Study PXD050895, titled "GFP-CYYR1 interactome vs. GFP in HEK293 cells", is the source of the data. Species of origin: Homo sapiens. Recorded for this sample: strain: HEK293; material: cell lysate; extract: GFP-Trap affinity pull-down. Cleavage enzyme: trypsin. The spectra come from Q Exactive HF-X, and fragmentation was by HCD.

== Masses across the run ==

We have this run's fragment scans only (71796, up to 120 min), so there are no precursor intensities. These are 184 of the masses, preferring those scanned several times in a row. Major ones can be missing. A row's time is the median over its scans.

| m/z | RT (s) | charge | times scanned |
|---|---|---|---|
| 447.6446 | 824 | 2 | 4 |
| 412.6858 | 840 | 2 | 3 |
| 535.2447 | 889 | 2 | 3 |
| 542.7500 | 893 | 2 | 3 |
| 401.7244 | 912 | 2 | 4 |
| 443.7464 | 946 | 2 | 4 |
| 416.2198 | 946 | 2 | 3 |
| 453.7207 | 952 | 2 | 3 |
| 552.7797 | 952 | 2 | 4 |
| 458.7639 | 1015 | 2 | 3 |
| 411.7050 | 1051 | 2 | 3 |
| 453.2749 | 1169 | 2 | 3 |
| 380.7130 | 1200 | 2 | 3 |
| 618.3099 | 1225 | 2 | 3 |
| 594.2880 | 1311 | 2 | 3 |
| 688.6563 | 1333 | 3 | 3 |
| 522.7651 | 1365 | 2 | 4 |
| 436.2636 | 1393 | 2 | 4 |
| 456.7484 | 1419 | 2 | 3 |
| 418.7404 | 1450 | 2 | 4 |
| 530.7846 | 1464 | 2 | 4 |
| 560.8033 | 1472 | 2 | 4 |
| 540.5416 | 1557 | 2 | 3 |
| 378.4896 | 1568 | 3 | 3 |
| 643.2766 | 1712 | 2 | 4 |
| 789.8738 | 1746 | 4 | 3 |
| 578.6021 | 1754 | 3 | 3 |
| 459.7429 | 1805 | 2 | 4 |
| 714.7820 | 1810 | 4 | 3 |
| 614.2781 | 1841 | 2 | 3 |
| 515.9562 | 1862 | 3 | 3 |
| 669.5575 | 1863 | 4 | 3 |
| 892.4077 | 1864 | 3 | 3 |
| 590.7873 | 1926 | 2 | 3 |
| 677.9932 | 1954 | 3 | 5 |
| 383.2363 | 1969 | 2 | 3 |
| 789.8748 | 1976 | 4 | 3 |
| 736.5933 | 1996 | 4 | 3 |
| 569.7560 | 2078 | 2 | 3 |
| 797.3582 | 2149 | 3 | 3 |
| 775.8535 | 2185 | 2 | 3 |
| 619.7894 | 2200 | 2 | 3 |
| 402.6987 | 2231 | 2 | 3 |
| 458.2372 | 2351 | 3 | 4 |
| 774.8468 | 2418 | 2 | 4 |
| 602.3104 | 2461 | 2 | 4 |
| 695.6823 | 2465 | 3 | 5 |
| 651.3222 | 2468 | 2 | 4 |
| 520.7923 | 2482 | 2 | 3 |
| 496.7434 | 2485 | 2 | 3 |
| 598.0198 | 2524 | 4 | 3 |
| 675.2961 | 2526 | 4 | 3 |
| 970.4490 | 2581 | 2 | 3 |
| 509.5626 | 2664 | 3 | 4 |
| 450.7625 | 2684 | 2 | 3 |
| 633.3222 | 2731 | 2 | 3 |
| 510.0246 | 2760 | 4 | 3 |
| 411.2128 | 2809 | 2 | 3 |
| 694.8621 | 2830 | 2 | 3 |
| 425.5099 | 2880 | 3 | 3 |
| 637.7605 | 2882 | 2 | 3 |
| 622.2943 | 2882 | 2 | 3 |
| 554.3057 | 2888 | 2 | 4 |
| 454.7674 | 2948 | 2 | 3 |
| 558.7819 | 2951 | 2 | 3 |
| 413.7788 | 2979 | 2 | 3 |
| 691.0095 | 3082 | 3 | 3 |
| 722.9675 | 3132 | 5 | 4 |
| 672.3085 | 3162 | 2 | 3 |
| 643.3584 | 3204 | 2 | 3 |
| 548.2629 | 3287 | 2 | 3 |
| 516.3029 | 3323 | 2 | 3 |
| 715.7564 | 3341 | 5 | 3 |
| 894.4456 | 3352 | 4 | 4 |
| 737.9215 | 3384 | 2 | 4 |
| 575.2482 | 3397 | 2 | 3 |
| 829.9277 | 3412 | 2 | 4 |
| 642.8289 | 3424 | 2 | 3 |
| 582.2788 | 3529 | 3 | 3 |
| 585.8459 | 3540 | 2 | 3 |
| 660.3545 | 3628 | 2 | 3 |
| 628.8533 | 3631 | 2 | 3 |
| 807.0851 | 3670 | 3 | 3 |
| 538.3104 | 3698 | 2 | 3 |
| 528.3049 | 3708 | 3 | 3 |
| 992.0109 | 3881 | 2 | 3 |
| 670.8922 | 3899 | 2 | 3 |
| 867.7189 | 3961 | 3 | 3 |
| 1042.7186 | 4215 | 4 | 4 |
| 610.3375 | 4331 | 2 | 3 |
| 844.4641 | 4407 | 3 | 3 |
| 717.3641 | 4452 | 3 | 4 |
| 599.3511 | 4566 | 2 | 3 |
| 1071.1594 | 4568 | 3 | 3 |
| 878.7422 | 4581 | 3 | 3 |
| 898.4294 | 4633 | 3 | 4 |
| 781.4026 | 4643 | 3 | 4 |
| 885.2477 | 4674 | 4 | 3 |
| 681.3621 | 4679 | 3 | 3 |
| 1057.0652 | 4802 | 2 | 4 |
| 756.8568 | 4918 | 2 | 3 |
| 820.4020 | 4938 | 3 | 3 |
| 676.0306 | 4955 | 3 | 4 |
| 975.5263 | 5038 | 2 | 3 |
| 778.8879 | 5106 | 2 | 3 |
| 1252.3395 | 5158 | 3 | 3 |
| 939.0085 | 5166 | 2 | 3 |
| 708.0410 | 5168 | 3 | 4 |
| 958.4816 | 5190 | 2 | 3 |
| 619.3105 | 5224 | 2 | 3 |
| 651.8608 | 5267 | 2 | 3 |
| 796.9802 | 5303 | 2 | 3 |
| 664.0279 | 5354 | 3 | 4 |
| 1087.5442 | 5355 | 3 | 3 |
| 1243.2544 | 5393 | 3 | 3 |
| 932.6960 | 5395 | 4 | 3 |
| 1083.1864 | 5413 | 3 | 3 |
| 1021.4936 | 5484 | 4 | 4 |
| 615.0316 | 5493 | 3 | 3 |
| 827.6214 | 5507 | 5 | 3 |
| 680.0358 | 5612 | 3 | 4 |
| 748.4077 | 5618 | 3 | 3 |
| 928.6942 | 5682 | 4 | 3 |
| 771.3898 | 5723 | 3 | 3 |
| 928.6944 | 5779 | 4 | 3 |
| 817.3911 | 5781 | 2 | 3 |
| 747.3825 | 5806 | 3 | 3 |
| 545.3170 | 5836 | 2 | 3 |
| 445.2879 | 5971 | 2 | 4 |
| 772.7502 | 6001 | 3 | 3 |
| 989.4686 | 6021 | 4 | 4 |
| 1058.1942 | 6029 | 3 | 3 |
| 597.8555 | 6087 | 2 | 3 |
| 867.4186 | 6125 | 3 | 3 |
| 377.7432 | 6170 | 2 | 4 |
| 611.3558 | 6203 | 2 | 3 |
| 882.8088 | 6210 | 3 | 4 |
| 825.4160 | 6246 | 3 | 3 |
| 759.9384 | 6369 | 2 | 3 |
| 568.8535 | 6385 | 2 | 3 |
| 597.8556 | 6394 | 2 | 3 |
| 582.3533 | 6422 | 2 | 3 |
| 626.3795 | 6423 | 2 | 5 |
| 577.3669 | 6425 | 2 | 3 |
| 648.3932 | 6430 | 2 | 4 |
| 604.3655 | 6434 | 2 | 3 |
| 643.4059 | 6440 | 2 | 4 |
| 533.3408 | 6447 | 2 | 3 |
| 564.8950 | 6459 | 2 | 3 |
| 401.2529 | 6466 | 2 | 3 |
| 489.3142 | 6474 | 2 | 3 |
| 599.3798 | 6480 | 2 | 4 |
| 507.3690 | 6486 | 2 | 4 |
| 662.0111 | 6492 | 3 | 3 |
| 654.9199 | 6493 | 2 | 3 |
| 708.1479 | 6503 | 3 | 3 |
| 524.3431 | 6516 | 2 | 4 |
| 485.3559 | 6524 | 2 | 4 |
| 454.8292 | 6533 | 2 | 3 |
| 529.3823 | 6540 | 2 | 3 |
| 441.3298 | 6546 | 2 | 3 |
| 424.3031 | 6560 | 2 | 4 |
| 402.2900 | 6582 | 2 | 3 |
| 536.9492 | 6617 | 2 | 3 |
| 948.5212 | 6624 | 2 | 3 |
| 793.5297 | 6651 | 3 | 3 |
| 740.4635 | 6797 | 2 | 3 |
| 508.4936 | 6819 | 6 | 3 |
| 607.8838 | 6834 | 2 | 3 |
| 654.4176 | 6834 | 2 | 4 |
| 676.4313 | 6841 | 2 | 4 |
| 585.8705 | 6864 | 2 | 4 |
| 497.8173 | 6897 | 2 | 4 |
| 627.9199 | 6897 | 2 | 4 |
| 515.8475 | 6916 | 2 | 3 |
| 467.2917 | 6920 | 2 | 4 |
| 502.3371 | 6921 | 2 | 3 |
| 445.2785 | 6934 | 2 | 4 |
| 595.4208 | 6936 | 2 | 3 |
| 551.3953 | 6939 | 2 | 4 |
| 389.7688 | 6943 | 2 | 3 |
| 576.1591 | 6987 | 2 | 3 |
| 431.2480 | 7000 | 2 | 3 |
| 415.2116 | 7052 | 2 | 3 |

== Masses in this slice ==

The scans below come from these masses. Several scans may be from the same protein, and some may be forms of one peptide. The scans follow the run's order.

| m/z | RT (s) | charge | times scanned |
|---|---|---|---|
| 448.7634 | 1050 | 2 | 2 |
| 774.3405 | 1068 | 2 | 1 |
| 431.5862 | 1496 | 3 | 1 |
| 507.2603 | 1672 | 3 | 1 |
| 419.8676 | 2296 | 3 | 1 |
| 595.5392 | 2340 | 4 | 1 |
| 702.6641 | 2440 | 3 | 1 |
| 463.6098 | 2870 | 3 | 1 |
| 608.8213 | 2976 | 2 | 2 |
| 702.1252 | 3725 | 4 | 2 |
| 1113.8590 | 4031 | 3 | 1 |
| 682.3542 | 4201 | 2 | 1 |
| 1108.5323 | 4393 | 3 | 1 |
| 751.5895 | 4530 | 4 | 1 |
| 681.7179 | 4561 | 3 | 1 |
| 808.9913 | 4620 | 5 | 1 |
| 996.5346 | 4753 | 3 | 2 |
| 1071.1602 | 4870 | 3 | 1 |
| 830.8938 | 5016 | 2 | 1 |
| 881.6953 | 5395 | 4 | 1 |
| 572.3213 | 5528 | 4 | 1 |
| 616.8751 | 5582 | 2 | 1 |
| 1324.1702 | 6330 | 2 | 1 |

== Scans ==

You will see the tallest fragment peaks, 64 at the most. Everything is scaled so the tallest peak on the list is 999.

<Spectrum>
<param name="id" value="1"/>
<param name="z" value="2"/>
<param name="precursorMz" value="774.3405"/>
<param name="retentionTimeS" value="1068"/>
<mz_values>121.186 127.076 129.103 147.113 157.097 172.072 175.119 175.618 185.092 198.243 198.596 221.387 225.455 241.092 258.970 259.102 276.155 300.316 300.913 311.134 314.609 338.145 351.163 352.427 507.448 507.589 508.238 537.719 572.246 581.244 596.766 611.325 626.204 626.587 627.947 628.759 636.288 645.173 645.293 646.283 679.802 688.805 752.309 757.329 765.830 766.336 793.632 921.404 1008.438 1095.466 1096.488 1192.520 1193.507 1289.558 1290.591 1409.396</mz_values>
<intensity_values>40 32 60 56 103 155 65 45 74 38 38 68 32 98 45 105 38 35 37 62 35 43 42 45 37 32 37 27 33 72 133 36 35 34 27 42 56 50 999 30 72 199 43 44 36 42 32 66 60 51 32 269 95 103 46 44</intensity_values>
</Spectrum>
Best match: GNSPPSSGEACREEK - 99%
Protein: N-alpha-acetyltransferase 10 (NAA10, P41227)
Peak identities: 129.103 [y1-18], 147.113 [y1], 157.097 [int(SP-28)], 172.072 [b2], 185.092 [int(SP)], 241.092 [b3-18], 259.102 [b3], 276.155 [y2], 338.145 [b4-18], 572.246 [b12^2], 596.766 [y11^2], 636.288 [y12-18^2], 645.293 [y12^2], 679.802 [y13-18^2], 688.805 [y13^2], 765.830 [parent-17^2], 766.336 [parent-17^2 iso1], 921.404 [y8], 1008.438 [y9], 1095.466 [y10], 1192.520 [y11], 1289.558 [y12]

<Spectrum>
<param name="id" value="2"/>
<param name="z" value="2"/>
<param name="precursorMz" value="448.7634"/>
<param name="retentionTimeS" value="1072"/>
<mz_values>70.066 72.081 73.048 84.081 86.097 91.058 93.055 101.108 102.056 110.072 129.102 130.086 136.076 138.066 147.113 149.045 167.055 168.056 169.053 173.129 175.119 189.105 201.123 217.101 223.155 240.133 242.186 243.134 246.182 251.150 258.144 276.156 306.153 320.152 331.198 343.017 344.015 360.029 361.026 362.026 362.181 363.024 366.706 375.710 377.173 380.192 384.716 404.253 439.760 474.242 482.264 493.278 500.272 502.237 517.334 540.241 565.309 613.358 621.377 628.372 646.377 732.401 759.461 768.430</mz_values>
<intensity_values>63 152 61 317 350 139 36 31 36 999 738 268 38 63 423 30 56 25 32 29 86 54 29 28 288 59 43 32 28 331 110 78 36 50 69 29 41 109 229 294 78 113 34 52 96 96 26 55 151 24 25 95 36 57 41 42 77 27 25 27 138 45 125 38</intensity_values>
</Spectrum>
Best match: HLELKEK - 99%
Protein: N-alpha-acetyltransferase 10 (NAA10, P41227)
Peak identities: 84.081 [imm K-17], 86.097 [imm L/I], 101.108 [imm K], 102.056 [imm E], 110.072 [imm H], 129.102 [y1-18], 130.086 [y1-17], 147.113 [y1], 223.155 [a2], 242.186 [int(LK)], 243.134 [int(LE)], 251.150 [b2], 258.144 [y2-18], 276.156 [y2], 362.181 [b3-18], 366.706 [b6-18^2], 375.710 [b6^2], 380.192 [b3], 404.253 [y3], 439.760 [parent-18^2], 493.278 [b4], 500.272 [int(ELKE)], 517.334 [y4], 621.377 [b5], 628.372 [y5-18], 646.377 [y5], 732.401 [b6-18], 759.461 [y6]

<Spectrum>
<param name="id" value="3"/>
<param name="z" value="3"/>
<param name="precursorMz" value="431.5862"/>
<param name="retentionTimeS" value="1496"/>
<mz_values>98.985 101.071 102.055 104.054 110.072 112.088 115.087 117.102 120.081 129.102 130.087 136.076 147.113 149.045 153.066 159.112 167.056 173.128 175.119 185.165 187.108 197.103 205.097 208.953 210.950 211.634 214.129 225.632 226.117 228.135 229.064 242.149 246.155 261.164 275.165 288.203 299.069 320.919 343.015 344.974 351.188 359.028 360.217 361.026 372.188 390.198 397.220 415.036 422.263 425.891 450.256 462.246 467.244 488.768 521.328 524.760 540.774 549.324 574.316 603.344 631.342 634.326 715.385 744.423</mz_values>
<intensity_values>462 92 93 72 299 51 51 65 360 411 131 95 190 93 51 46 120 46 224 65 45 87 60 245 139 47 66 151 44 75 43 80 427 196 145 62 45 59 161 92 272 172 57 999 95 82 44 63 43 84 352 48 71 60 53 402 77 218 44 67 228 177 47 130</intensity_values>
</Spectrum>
Best match: GRHVVLGAIENK - 99%
Protein: N-alpha-acetyltransferase 10 (NAA10, P41227)
Peak identities: 102.055 [imm E], 110.072 [imm H], 112.088 [imm R-17], 129.102 [y1-18], 130.087 [y1-17], 147.113 [y1], 197.103 [b2-17], 214.129 [b2], 225.632 [b4^2], 242.149 [int(LGA)], 275.165 [b5^2], 351.188 [b3], 360.217 [b7^2], 372.188 [y3-18], 390.198 [y3], 422.263 [a4], 450.256 [b4], 521.328 [a5], 549.324 [b5], 574.316 [y5], 631.342 [y6], 744.423 [y7]

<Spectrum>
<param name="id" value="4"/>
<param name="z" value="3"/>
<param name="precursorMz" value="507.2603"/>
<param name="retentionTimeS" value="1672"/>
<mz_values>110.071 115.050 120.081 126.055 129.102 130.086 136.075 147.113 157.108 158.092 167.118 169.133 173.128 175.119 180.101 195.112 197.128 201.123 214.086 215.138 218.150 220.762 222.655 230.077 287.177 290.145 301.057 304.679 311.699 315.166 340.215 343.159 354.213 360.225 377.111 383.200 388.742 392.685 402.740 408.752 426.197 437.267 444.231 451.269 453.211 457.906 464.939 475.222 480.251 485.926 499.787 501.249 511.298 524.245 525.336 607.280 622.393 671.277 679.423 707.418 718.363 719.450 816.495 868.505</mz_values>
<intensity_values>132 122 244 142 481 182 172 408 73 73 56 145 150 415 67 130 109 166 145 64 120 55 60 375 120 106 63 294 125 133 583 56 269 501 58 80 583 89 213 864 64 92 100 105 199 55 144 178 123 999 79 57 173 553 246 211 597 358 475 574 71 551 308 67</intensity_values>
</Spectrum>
Best match: RDLTQM[Oxidation]ADELRR - 90%
Protein: N-alpha-acetyltransferase 10 (NAA10, P41227)
Peak identities: 157.108 [y1-18], 158.092 [y1-17], 175.119 [y1], 222.655 [y3^2], 287.177 [y4^2], 485.926 [parent-64^3], 501.249 [parent-18^3]
Likely interfering peptide: GGDLM[Oxidation]AYDR, 2+, precursor 507.22. Ions: 115.050 [b2], 230.077 [b3], 290.145 [y2], 343.159 [b4], 453.211 [y3], 524.245 [y4], 671.277 [y5]

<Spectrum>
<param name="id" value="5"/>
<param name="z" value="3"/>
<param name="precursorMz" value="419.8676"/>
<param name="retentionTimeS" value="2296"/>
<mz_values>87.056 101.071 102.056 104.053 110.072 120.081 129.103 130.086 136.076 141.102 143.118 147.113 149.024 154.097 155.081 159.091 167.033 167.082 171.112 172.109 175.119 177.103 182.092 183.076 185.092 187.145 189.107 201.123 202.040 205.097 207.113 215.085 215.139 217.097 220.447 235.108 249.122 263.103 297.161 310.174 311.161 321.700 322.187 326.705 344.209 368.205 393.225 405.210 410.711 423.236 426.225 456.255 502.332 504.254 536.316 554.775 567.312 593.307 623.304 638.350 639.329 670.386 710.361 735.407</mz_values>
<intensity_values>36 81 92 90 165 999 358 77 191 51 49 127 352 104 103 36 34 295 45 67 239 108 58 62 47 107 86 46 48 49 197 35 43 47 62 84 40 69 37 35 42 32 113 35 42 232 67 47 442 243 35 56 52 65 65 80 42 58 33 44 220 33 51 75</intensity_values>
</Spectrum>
Best match: EMFDPAEKYK - 90%
Protein: Caspase-6 (CASP6, P55212)
Peak identities: 102.056 [a1], 104.053 [imm M], 120.081 [imm F], 129.103 [y1-18], 130.086 [y1-17], 136.076 [imm Y], 147.113 [y1], 310.174 [y2], 311.161 [y5-17^2], 368.205 [y6^2], 567.312 [y4], 638.350 [y5], 735.407 [y6]

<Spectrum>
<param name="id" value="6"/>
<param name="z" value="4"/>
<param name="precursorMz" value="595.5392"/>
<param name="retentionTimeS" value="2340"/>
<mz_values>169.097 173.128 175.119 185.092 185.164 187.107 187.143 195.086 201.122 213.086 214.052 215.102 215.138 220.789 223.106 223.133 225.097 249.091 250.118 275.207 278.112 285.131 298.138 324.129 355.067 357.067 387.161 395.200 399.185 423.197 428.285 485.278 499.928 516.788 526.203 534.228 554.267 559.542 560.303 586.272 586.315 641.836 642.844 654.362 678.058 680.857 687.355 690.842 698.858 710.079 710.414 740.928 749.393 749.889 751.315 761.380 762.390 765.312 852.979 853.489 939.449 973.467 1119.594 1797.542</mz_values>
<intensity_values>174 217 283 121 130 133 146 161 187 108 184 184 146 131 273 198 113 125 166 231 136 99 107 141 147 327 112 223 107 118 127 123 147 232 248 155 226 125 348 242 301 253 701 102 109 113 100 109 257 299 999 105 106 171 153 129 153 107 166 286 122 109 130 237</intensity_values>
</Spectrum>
Best match: VDTTLSDSYNYSGTENLKDKK picked at isotope +1 - 90%
Protein: Zinc finger FYVE domain-containing protein 16 (ZFYVE16, Q7Z3T8)
Peak identities: 187.107 [a2], 215.102 [b2], 275.207 [y2], 298.138 [b3-18], 399.185 [b4-18], 516.788 [y9^2], 560.303 [y10^2], 641.836 [y11^2], 698.858 [y12^2], 1119.594 [y10]

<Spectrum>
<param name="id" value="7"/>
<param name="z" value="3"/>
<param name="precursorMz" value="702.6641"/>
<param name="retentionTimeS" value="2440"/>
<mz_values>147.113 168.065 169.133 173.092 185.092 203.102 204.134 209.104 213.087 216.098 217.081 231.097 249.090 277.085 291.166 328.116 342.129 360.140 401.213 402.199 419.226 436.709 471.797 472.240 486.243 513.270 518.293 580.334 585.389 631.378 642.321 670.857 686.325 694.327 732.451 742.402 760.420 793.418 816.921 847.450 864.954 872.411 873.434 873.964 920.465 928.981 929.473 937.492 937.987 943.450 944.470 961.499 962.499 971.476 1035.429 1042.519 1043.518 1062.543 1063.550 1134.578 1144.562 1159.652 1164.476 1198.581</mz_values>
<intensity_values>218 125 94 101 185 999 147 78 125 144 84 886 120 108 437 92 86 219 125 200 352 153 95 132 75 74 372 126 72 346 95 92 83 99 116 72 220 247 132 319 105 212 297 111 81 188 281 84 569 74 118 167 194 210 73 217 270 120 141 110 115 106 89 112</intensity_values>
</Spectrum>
Best match: M[Oxidation]EEDPDDVPHGHITSLAVK - 60%
Protein: N-alpha-acetyltransferase 10 (NAA10, P41227), if the peptide is right
Peak identities: 147.113 [y1], 213.087 [b2-64], 249.090 [a2], 277.085 [b2], 342.129 [b3-64], 580.334 [y11^2], 793.418 [y15^2], 1159.652 [y11]

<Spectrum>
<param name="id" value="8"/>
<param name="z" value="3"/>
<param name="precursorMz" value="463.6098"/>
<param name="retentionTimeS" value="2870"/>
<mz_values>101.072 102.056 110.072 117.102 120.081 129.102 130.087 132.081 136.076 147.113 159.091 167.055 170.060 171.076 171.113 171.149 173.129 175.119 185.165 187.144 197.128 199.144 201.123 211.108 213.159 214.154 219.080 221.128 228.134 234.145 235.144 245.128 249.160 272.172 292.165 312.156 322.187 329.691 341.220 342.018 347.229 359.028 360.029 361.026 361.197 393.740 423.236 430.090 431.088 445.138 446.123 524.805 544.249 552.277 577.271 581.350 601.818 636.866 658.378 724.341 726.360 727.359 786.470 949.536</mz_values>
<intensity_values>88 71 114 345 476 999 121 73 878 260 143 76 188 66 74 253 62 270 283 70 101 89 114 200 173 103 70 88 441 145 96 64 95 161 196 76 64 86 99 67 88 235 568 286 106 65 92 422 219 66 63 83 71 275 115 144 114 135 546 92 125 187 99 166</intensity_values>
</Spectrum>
Best match: VQIVYKPVDLSK - 99%
Protein: Microtubule-associated protein tau (MAPT, P10636)
Peak identities: 101.072 [imm Q], 129.102 [y1-18], 130.087 [y1-17], 136.076 [imm Y], 147.113 [y1], 211.108 [b2-17], 228.134 [b2], 234.145 [y2], 312.156 [int(PVD)], 329.691 [y6^2], 341.220 [b3], 347.229 [y3], 393.740 [y7^2], 524.805 [y9^2], 581.350 [y10^2], 636.866 [y11-17^2], 658.378 [y6], 786.470 [y7], 949.536 [y8]

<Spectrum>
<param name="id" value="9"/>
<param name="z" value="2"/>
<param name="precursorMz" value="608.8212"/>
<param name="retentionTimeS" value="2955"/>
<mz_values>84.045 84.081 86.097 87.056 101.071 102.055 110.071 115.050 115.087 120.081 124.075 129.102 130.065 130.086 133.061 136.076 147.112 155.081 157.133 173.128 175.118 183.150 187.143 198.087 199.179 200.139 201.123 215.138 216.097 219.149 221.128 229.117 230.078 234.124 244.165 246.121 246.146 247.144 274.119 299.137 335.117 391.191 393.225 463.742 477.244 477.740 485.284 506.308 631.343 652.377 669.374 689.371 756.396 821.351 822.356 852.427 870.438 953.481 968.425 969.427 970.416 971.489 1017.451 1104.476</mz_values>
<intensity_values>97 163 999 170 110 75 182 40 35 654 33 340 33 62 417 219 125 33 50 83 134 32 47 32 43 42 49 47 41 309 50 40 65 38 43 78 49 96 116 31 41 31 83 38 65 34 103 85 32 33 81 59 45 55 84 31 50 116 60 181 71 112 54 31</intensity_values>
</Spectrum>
Best match: AALHLYSNTLN - 99%
Protein: N-alpha-acetyltransferase 10 (NAA10, P41227)
Peak identities: 86.097 [imm L/I], 87.056 [imm N], 110.071 [imm H], 115.050 [y1-18], 115.087 [a2], 133.061 [y1], 136.076 [imm Y], 229.117 [y2-17], 246.146 [y2], 393.225 [b4], 477.244 [b9-18^2], 477.740 [b9-17^2], 506.308 [b5], 669.374 [b6], 756.396 [b7], 852.427 [b8-18], 870.438 [b8], 953.481 [b9-18], 971.489 [b9]

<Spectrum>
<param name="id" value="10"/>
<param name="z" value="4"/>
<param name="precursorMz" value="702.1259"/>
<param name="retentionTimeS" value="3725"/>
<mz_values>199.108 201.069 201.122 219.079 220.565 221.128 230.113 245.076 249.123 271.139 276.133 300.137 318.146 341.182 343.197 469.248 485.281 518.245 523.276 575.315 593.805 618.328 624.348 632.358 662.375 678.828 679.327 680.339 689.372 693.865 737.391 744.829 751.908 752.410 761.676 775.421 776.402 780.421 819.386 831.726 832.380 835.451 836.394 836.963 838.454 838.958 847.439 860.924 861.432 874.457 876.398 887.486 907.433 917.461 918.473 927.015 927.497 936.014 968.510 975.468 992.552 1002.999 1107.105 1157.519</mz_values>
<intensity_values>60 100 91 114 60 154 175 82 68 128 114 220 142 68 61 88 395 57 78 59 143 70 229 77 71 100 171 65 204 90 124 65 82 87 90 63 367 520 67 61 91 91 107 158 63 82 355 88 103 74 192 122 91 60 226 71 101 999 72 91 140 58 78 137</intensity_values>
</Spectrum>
Best match: MSVFQTQLPTLGVGALKPREEPNHR - 90%
Protein: Protein transport protein Sec24A (SEC24A, O95486)
Peak identities: 201.069 [b2-18], 219.079 [b2], 300.137 [b3-18], 318.146 [b3], 343.197 [int(TQL)], 523.276 [y4], 624.348 [y17^3], 693.865 [y12-17^2], 751.908 [y13^2], 752.410 [y13^2 iso1], 780.421 [y14^2], 836.963 [y15^2], 887.486 [y16^2], 917.461 [b8-18], 927.015 [y17-18^2], 927.497 [y17-17^2], 936.014 [y17^2], 992.552 [y18^2], 1107.105 [y20^2]

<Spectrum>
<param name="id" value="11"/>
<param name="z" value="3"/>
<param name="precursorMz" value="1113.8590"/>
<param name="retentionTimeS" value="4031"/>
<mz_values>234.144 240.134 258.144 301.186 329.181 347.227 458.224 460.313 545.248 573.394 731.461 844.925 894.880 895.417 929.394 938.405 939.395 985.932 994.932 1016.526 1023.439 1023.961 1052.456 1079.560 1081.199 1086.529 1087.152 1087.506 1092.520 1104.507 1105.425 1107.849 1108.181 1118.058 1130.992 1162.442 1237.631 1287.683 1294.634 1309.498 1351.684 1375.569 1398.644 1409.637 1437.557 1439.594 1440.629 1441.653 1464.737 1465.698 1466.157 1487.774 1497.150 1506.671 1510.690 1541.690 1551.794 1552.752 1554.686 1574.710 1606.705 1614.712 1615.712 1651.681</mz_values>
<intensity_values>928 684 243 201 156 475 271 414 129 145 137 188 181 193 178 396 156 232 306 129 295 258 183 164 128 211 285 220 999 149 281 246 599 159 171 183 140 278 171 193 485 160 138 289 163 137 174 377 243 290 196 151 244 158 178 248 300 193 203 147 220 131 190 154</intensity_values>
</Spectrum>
Best match: KESESCD[Dehydrated]CLQGFQLTHSLGGGTGSGM[Oxidation]GTLLISK - 20%; KES[Dehydrated]ESCDCLQGFQLTHSLGGGTGSGM[Oxidation]GTLLISK - 20%; KESES[Dehydrated]CDCLQGFQLTHSLGGGTGSGM[Oxidation]GTLLISK - 20%; KESE[Dehydrated]SCDCLQGFQLTHSLGGGTGSGM[Oxidation]GTLLISK - 20%
The peaks do not settle the modification site.
Protein: Tubulin beta-2A chain (TUBB2A, Q13885) (or a close relative), if the peptide is right
Peak identities (best match): 234.144 [y2], 240.134 [b2-18], 258.144 [b2], 347.227 [y3], 460.313 [y4], 573.394 [y5], 731.461 [y7], 844.925 [y18^2], 894.880 [b16^2], 929.394 [b17-18^2], 938.405 [b17^2], 985.932 [b18-18^2], 994.932 [b18^2], 1023.439 [b19^2], 1079.560 [y11], 1092.520 [parent-64^3], 1105.425 [b10], 1107.849 [parent-18^3], 1108.181 [parent-17^3], 1118.058 [y23^2], 1130.992 [b22^2], 1162.442 [b11], 1237.631 [y13], 1287.683 [y15-64], 1294.634 [y14], 1309.498 [b12], 1351.684 [y15], 1375.569 [b28-17^2], 1437.557 [b13], 1440.629 [b29^2], 1464.737 [y16], 1497.150 [b30^2], 1541.690 [y31^2], 1551.794 [y17], 1651.681 [b15]

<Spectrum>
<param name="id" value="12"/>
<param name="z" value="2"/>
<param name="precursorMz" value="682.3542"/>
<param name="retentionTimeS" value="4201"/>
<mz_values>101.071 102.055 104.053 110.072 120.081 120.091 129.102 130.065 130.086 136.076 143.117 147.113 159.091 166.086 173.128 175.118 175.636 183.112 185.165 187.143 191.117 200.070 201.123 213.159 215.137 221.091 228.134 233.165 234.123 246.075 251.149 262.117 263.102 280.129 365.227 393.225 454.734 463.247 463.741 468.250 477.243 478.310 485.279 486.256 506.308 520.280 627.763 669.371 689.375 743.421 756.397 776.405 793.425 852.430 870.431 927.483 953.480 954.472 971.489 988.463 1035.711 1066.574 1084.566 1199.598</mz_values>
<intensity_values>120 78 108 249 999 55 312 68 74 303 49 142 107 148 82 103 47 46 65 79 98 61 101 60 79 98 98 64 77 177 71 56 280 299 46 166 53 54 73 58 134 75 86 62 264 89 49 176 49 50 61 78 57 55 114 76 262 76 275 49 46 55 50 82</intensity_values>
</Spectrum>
Against scan 9, this peptide measures about 147.07 Da heavier. Shared peaks include scan 9's b4, b5, b6, b7, b8 and b9. Shifted by that mass: that scan's y1 to 280.129 (y2 here).
Best match: AALHLYSNTLNF - 99%
Protein: N-alpha-acetyltransferase 10 (NAA10, P41227)
Peak identities: 110.072 [imm H], 120.081 [imm F], 136.076 [imm Y], 166.086 [y1], 187.143 [int(TL-28)], 215.137 [int(TL)], 228.134 [int(LN)], 251.149 [int(LH)], 262.117 [y2-18], 263.102 [y2-17], 280.129 [y2], 365.227 [a4], 393.225 [b4], 477.243 [y4-17], 478.310 [a5], 486.256 [b9^2], 506.308 [b5], 669.371 [b6], 756.397 [b7], 852.430 [b8-18], 870.431 [b8], 953.480 [b9-18], 954.472 [b9-17], 971.489 [b9], 1066.574 [b10-18], 1084.566 [b10]

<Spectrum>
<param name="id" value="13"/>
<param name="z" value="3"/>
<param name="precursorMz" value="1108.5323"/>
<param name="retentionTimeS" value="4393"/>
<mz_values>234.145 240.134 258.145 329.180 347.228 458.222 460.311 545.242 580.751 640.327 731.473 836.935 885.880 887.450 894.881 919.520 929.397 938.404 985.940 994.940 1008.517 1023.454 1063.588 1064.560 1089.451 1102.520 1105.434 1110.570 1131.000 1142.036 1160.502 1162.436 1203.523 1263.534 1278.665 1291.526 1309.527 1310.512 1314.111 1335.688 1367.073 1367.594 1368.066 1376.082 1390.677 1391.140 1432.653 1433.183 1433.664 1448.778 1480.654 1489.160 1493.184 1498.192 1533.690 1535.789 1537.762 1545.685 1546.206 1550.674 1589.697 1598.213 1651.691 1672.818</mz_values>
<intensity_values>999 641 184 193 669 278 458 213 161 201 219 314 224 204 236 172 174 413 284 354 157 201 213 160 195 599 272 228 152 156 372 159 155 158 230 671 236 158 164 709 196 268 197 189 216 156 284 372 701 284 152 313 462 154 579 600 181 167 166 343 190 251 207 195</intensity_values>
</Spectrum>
Best match: KESESCD[Dehydrated]CLQGFQLTHSLGGGTGSGMGTLLISK - 20%; KESES[Dehydrated]CDCLQGFQLTHSLGGGTGSGMGTLLISK - 20%; KES[Dehydrated]ESCDCLQGFQLTHSLGGGTGSGMGTLLISK - 20%; KESE[Dehydrated]SCDCLQGFQLTHSLGGGTGSGMGTLLISK - 20%
The peaks do not settle the modification site.
Protein: Tubulin beta-2A chain (TUBB2A, Q13885) (or a close relative), if the peptide is right
Peak identities (best match): 234.145 [y2], 240.134 [b2-18], 258.145 [b2], 347.228 [y3], 460.311 [y4], 731.473 [y7], 836.935 [y18^2], 885.880 [b16-18^2], 887.450 [y19^2], 894.881 [b16^2], 919.520 [y9], 929.397 [b17-18^2], 938.404 [b17^2], 985.940 [b18-18^2], 994.940 [b18^2], 1023.454 [b19^2], 1063.588 [y11], 1102.520 [parent-18^3], 1105.434 [b10], 1131.000 [b22^2], 1162.436 [b11], 1278.665 [y14], 1291.526 [b12-18], 1309.527 [b12], 1335.688 [y15], 1367.073 [b28-18^2], 1367.594 [b28-17^2], 1376.082 [b28^2], 1432.653 [b29^2], 1448.778 [y16], 1480.654 [b30-17^2], 1489.160 [b30^2], 1533.690 [y31^2], 1535.789 [y17], 1550.674 [b14], 1589.697 [y32-17^2], 1598.213 [y32^2], 1651.691 [b15]

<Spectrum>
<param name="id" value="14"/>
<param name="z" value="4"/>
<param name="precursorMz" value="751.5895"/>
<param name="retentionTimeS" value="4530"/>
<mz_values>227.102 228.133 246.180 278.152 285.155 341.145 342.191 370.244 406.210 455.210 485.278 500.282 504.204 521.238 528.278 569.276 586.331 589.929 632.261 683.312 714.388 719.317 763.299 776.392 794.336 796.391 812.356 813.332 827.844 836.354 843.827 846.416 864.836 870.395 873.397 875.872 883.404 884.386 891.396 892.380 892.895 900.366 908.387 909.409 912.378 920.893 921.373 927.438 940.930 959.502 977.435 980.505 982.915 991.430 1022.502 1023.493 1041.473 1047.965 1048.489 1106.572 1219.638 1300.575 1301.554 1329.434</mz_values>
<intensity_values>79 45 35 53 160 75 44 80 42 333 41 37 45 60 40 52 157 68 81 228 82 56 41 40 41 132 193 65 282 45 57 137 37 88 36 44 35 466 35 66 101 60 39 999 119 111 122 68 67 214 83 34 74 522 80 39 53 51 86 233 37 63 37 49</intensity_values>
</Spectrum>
Best match: no peptide assigned

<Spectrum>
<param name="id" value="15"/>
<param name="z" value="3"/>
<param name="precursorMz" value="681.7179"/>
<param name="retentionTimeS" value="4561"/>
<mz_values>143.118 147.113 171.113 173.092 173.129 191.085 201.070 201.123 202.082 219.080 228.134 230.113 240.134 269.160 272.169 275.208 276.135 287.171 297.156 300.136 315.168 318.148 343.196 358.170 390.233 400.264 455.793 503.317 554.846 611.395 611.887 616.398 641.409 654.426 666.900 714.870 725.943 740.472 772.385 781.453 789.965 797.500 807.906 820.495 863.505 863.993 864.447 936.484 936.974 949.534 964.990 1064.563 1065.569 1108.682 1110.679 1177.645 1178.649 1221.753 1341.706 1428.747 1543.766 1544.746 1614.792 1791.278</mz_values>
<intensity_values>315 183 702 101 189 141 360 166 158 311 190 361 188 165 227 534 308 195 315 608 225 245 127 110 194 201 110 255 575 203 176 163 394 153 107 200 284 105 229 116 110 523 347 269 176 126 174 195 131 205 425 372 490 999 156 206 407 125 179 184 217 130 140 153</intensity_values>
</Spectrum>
Compared with scan 10, this peptide measures about 762.34 Da lighter. The peaks in common include scan 10's b2 and b3. Shifted by that mass, divided by the ion's charge: that scan's y15^2 to 455.793 (y9^2 here), y17^2 to 554.846 (y11^2 here), y18^2 to 611.395 (y12^2 here), y20^2 to 725.943 (y14^2 here).
Best match: MSVFQTQLPTLGVGALKPR - 99%
Protein: Protein transport protein Sec24A (SEC24A, O95486)
Peak identities: 191.085 [a2], 201.070 [b2-18], 219.080 [b2], 272.169 [y2], 300.136 [b3-18], 318.148 [b3], 343.196 [int(TQL)], 358.170 [int(QTQ)], 400.264 [y3], 455.793 [y9^2], 554.846 [y11^2], 611.395 [y12^2], 641.409 [y6], 666.900 [y13-17^2], 725.943 [y14^2], 740.472 [y7], 781.453 [y15-17^2], 789.965 [y15^2], 797.500 [y8], 863.505 [y16^2], 1108.682 [y11], 1221.753 [y12]
Likely interfering peptide: LGGSLADSYLDEGFLLDKK, 3+, precursor 681.02. Ions: 147.113 [y1], 171.113 [b2], 228.134 [b3], 275.208 [y2], 315.168 [b4], 390.233 [y3], 503.317 [y4], 616.398 [y5], 820.495 [y7], 949.534 [y8], 1064.563 [y9], 1177.645 [y10]

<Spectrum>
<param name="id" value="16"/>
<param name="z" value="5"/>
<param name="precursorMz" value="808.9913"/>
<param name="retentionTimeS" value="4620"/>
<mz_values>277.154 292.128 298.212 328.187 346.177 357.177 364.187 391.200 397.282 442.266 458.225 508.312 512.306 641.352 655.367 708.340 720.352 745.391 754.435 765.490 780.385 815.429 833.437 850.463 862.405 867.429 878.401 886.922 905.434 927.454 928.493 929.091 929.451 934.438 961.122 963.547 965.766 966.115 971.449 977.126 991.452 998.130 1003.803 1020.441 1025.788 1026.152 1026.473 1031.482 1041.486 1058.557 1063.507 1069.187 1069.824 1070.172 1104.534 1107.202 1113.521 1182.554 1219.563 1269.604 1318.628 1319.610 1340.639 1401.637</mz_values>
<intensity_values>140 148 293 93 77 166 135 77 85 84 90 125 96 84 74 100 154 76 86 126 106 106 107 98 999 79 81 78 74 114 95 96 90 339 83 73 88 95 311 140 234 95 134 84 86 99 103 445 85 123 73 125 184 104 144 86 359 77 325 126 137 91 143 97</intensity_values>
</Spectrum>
Best match: VYTLQDLLYQSDCVSLHCNLNEHN[Deamidated]HHLINDFTIK - 20%; VYTLQDLLYQ[Deamidated]SDCVSLHCNLNEHNHHLINDFTIK - 10%; VYTLQDLLYQSDCVSLHCNLN[Deamidated]EHNHHLINDFTIK - 10%; VYTLQDLLYQSDCVSLHCN[Deamidated]LNEHNHHLINDFTIK - 10%
The peaks do not settle the modification site.
Protein: C-terminal-binding protein 2 (CTBP2, P56545), if the peptide is right
Peak identities (best match): 346.177 [b3-18], 364.187 [b3], 508.312 [y4], 720.352 [b6], 745.391 [y12^2], 815.429 [b7-18], 833.437 [b7], 850.463 [y7], 963.547 [y8], 1041.486 [b18^2], 1070.172 [y27^3]

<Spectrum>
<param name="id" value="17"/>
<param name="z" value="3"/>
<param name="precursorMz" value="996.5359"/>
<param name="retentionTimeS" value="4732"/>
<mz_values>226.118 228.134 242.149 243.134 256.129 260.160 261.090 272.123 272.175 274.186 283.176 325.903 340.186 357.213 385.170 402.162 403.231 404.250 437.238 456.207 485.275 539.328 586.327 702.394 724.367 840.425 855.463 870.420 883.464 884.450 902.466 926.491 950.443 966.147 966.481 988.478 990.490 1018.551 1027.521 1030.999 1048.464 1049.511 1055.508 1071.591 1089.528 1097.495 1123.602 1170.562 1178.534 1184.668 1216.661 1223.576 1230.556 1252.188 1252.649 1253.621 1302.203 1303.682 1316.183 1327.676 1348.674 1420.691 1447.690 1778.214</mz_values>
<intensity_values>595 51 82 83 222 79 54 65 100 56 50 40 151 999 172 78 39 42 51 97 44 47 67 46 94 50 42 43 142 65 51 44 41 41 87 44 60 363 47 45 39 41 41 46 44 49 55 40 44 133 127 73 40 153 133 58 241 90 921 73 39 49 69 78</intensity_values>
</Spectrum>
Best match: SVVGISRPFQIPPGSLREDPLGEAQPQI - 90%
Protein: Inositol polyphosphate 5-phosphatase K (INPP5K, Q9BT40)
Peak identities: 226.118 [int(QP)], 242.149 [y2-18], 243.134 [y2-17], 260.160 [y2], 340.186 [y3-17], 357.213 [y3], 485.275 [y4], 724.367 [y7-18], 855.463 [y8], 902.466 [y17^2], 926.491 [b9-17], 1018.551 [b19^2], 1049.511 [y10-18], 1071.591 [b10], 1123.602 [b21^2], 1184.668 [b11], 1216.661 [b23^2], 1252.188 [b24^2], 1316.183 [b25^2]

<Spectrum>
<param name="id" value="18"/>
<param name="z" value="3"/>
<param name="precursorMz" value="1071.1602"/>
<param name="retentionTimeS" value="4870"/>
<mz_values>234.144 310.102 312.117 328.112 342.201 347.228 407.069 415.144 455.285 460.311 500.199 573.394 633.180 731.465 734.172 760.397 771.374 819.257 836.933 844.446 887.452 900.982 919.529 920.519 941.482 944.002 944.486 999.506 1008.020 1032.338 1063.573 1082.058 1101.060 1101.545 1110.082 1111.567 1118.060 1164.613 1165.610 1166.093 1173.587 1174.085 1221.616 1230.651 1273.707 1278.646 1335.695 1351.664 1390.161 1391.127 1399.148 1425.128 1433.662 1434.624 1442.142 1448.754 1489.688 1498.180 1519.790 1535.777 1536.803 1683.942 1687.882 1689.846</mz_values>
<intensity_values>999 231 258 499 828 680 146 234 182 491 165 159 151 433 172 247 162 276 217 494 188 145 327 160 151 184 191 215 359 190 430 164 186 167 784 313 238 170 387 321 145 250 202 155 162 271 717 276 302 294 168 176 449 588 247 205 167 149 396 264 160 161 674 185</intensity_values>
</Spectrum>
Best match: ESES[Dehydrated]CDCLQGFQLTH[Oxidation]SLGGGTGSGMGTLLISK - 40%
Protein: Tubulin beta-2A chain (TUBB2A, Q13885) (or a close relative), if the peptide is right
Peak identities: 234.144 [y2], 328.112 [b3-18], 347.228 [y3], 415.144 [b4], 460.311 [y4], 573.394 [y5], 633.180 [b6], 731.465 [y7], 919.529 [y9], 1063.573 [y11], 1118.060 [y23^2], 1164.613 [y12], 1173.587 [y24-17^2], 1174.085 [y24-17^2 iso1], 1278.646 [y14], 1335.695 [y15], 1390.161 [y28-18^2], 1399.148 [y28^2], 1433.662 [y29^2], 1448.754 [y16], 1489.688 [b30^2], 1498.180 [y30^2], 1535.777 [y17]

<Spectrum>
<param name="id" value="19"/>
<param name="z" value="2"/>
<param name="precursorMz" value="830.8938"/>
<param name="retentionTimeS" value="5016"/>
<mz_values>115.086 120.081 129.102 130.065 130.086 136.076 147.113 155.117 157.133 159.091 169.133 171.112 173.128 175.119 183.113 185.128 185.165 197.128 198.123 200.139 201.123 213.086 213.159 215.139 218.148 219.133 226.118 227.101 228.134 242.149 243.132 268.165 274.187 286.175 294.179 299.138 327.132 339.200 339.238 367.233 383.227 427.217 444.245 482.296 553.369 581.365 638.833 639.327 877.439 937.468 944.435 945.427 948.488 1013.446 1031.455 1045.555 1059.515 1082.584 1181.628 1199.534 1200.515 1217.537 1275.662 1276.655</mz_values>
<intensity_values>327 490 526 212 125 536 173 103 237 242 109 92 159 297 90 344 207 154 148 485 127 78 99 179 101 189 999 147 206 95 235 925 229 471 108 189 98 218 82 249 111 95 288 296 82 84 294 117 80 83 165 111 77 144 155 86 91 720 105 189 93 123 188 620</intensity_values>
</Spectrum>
Best match: YYFYHGLSWPQLS - 85%
Protein: N-alpha-acetyltransferase 10 (NAA10, P41227)
Peak identities: 120.081 [imm F], 136.076 [imm Y], 159.091 [imm W], 201.123 [y2-18], 219.133 [y2], 299.138 [a2], 327.132 [b2], 339.200 [int(PQL)], 427.217 [y4-17], 444.245 [y4], 944.435 [b7], 1013.446 [b8-18], 1031.455 [b8], 1199.534 [b9-18], 1217.537 [b9]

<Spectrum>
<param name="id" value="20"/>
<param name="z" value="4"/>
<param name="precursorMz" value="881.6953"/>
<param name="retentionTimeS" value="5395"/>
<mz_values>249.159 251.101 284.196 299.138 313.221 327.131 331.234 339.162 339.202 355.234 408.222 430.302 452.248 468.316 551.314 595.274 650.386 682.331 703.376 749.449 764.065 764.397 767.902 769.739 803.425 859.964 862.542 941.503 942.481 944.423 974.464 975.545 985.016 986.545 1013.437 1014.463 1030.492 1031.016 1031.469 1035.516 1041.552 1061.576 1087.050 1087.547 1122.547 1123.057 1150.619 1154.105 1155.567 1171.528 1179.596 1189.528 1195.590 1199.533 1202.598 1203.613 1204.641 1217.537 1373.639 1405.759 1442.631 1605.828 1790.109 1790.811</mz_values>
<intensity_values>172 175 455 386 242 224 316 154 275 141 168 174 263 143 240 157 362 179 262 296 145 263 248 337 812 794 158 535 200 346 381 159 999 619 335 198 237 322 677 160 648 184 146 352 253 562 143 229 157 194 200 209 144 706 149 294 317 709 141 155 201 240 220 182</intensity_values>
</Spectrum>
Against scan 19, the neutral mass is about 1862.98 Da heavier. Shared peaks include that scan's b2, b7, b8 and b9.
Best match: YYFYHGLSWPQLSYIAEDENGKIVGYVLAK - 99%
Protein: N-alpha-acetyltransferase 10 (NAA10, P41227)
Peak identities: 251.101 [int(SY)], 284.196 [int(VLA)], 299.138 [a2], 313.221 [y3-18], 327.131 [b2], 331.234 [y3], 339.202 [int(PQL)], 430.302 [y4], 650.386 [y6], 703.376 [y13^2], 749.449 [y7], 767.902 [y14^2], 769.739 [y21^3], 803.425 [y15^2], 859.964 [y16^2], 862.542 [y8], 941.503 [y17^2], 944.423 [b7], 985.016 [y18^2], 1013.437 [b8-18], 1031.469 [b8], 1041.552 [y19^2], 1154.105 [y21^2], 1199.533 [b9-18], 1217.537 [b9], 1405.759 [y13], 1442.631 [b11], 1605.828 [y15]

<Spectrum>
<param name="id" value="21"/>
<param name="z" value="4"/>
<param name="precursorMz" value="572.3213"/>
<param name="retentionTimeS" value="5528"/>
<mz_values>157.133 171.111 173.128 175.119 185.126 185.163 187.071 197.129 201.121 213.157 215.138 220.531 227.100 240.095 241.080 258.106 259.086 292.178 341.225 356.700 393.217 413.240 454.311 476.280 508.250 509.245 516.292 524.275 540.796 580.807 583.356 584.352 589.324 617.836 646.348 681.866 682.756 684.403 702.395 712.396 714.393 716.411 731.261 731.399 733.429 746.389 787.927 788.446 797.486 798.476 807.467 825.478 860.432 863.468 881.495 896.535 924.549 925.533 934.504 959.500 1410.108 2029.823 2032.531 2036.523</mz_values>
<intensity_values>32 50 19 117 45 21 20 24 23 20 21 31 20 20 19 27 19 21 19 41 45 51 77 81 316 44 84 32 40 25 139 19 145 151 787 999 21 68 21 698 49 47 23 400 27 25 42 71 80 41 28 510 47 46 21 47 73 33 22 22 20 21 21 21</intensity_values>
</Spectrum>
Best match: RLALEELVAGGPEAFAAFLRR - 99%
Protein: Protein FAM83D (FAM83D, Q9H4H8)
Peak identities: 157.133 [int(LA-28)], 171.111 [int(VA)], 175.119 [y1], 185.126 [int(LA)], 185.163 [int(LV-28)], 213.157 [int(LV)], 227.100 [int(PE)], 292.178 [b5^2], 341.225 [b3], 356.700 [b6^2], 393.217 [y10^3], 413.240 [b7^2], 454.311 [b4], 476.280 [y8^2], 540.796 [y9^2], 580.807 [y10-17^2], 583.356 [b5], 589.324 [y10^2], 617.836 [y11^2], 646.348 [y12^2], 681.866 [y13^2], 684.403 [a6], 712.396 [b6], 716.411 [y6-17], 731.399 [y14^2], 797.486 [a7], 807.467 [b7-18], 825.478 [b7], 924.549 [b8]

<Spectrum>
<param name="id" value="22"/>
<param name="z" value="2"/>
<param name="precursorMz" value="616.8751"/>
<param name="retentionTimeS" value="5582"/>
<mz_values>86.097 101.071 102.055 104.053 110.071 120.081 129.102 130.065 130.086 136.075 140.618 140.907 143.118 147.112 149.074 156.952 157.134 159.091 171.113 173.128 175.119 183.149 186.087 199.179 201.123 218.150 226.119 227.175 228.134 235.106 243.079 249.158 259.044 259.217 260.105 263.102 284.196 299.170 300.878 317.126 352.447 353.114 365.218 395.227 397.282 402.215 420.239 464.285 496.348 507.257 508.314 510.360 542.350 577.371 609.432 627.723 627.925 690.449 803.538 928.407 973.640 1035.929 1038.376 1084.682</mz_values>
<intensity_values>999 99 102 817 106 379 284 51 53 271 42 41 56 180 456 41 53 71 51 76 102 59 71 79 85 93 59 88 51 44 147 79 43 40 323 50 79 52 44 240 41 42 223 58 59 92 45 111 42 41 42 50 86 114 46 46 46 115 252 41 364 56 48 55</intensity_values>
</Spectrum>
Best match: MQGILLLVFAK - 99%
Protein: Inositol polyphosphate 5-phosphatase K (INPP5K, Q9BT40)
Peak identities: 86.097 [imm L/I], 101.071 [imm Q], 104.053 [imm M], 120.081 [imm F], 129.102 [y1-18], 130.086 [y1-17], 143.118 [int(GI-28)], 147.112 [y1], 171.113 [int(GI)], 186.087 [int(QG)], 199.179 [int(IL-28)], 201.123 [y2-17], 218.150 [y2], 227.175 [int(IL)], 243.079 [b2-17], 260.105 [b2], 284.196 [int(GIL)], 299.170 [int(QGI)], 317.126 [b3], 365.218 [y3], 397.282 [int(GILL)], 464.285 [y4], 577.371 [y5], 690.449 [y6], 803.538 [y7], 973.640 [y9], 1084.682 [y10-17]

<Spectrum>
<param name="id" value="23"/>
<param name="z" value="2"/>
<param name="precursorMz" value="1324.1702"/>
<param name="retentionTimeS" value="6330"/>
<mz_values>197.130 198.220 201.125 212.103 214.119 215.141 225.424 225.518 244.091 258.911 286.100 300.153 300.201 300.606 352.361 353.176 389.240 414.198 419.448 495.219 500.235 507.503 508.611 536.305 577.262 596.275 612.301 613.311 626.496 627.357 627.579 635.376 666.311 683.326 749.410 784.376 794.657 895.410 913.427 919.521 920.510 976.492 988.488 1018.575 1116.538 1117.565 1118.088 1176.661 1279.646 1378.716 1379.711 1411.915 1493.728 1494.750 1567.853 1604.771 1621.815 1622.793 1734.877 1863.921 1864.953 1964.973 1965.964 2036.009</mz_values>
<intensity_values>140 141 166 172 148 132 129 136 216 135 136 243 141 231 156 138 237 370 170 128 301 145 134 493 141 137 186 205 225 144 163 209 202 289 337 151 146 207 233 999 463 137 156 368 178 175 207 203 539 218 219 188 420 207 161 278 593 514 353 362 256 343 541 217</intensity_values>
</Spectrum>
Best match: AVENPTATEIQDVCSAVGLNVFLEK - 99%
Protein: Signal recognition particle 19 kDa protein (SRP19, P09132)
Peak identities: 212.103 [int(NP)], 244.091 [int(EN)], 300.153 [b3], 389.240 [y3], 414.198 [b4], 536.305 [y4], 612.301 [b6], 613.311 [int(PTATEI)], 635.376 [y5], 666.311 [b7-17], 683.326 [b7], 749.410 [y6], 784.376 [b8], 895.410 [b9-18], 913.427 [b9], 919.521 [y8], 1018.575 [y9], 1117.565 [y21^2], 1176.661 [y11], 1279.646 [y12], 1378.716 [y13], 1379.711 [y13 iso1], 1493.728 [y14], 1604.771 [y15-17], 1621.815 [y15], 1734.877 [y16], 1863.921 [y17], 1964.973 [y18], 1965.964 [y18 iso1], 2036.009 [y19]

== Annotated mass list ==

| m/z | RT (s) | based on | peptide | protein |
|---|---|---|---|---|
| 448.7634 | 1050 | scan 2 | HLELKEK | NAA10 |
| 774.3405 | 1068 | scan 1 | GNSPPSSGEACREEK | NAA10 |
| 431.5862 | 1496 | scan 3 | GRHVVLGAIENK | NAA10 |
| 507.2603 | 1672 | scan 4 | RDLTQM[Oxidation]ADELRR | NAA10 |
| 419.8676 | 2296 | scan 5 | EMFDPAEKYK | CASP6 |
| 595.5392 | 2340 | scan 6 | VDTTLSDSYNYSGTENLKDKK picked at isotope +1 | ZFYVE16 |
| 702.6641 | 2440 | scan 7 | M[Oxidation]EEDPDDVPHGHITSLAVK (uncertain) | NAA10, if the peptide is right |
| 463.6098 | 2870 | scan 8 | VQIVYKPVDLSK | MAPT |
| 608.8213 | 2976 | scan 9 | AALHLYSNTLN | NAA10 |
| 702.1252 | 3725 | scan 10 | MSVFQTQLPTLGVGALKPREEPNHR | SEC24A |
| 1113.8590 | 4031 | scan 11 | KESESCD[Dehydrated]CLQGFQLTHSLGGGTGSGM[Oxidation]GTLLISK (only a guess) | TUBB2A (or a close relative), if the peptide is right |
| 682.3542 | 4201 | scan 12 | AALHLYSNTLNF | NAA10 |
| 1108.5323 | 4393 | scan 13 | KESESCD[Dehydrated]CLQGFQLTHSLGGGTGSGMGTLLISK (only a guess) | TUBB2A (or a close relative), if the peptide is right |
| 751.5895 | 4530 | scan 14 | unassigned | - |
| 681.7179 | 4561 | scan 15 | MSVFQTQLPTLGVGALKPR | SEC24A |
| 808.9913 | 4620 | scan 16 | VYTLQDLLYQSDCVSLHCNLNEHN[Deamidated]HHLINDFTIK (only a guess) | CTBP2, if the peptide is right |
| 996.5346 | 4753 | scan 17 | SVVGISRPFQIPPGSLREDPLGEAQPQI | INPP5K |
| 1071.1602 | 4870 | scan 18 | ESES[Dehydrated]CDCLQGFQLTH[Oxidation]SLGGGTGSGMGTLLISK (only a guess) | TUBB2A (or a close relative), if the peptide is right |
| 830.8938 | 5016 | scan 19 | YYFYHGLSWPQLS | NAA10 |
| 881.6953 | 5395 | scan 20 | YYFYHGLSWPQLSYIAEDENGKIVGYVLAK | NAA10 |
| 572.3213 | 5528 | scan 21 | RLALEELVAGGPEAFAAFLRR | FAM83D |
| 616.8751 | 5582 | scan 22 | MQGILLLVFAK | INPP5K |
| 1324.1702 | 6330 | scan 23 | AVENPTATEIQDVCSAVGLNVFLEK | SRP19 |

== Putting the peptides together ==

- Scans 1, 2, 3, 4, 9, 12, 19 and 20: 8 peptides of N-alpha-acetyltransferase 10 (NAA10, P41227). These scans cover residues 30-59, 117-128, 149-179 and 184-198 of its 235 residues. Scan 7 may belong here too.
- Scans 10 and 15: 2 peptides of Protein transport protein Sec24A (SEC24A, O95486). These scans cover residues 634-658 of its 1093 residues.
- Scans 17 and 22: 2 peptides of Inositol polyphosphate 5-phosphatase K (INPP5K, Q9BT40). These scans cover residues 93-103 and 421-448 of its 448 residues.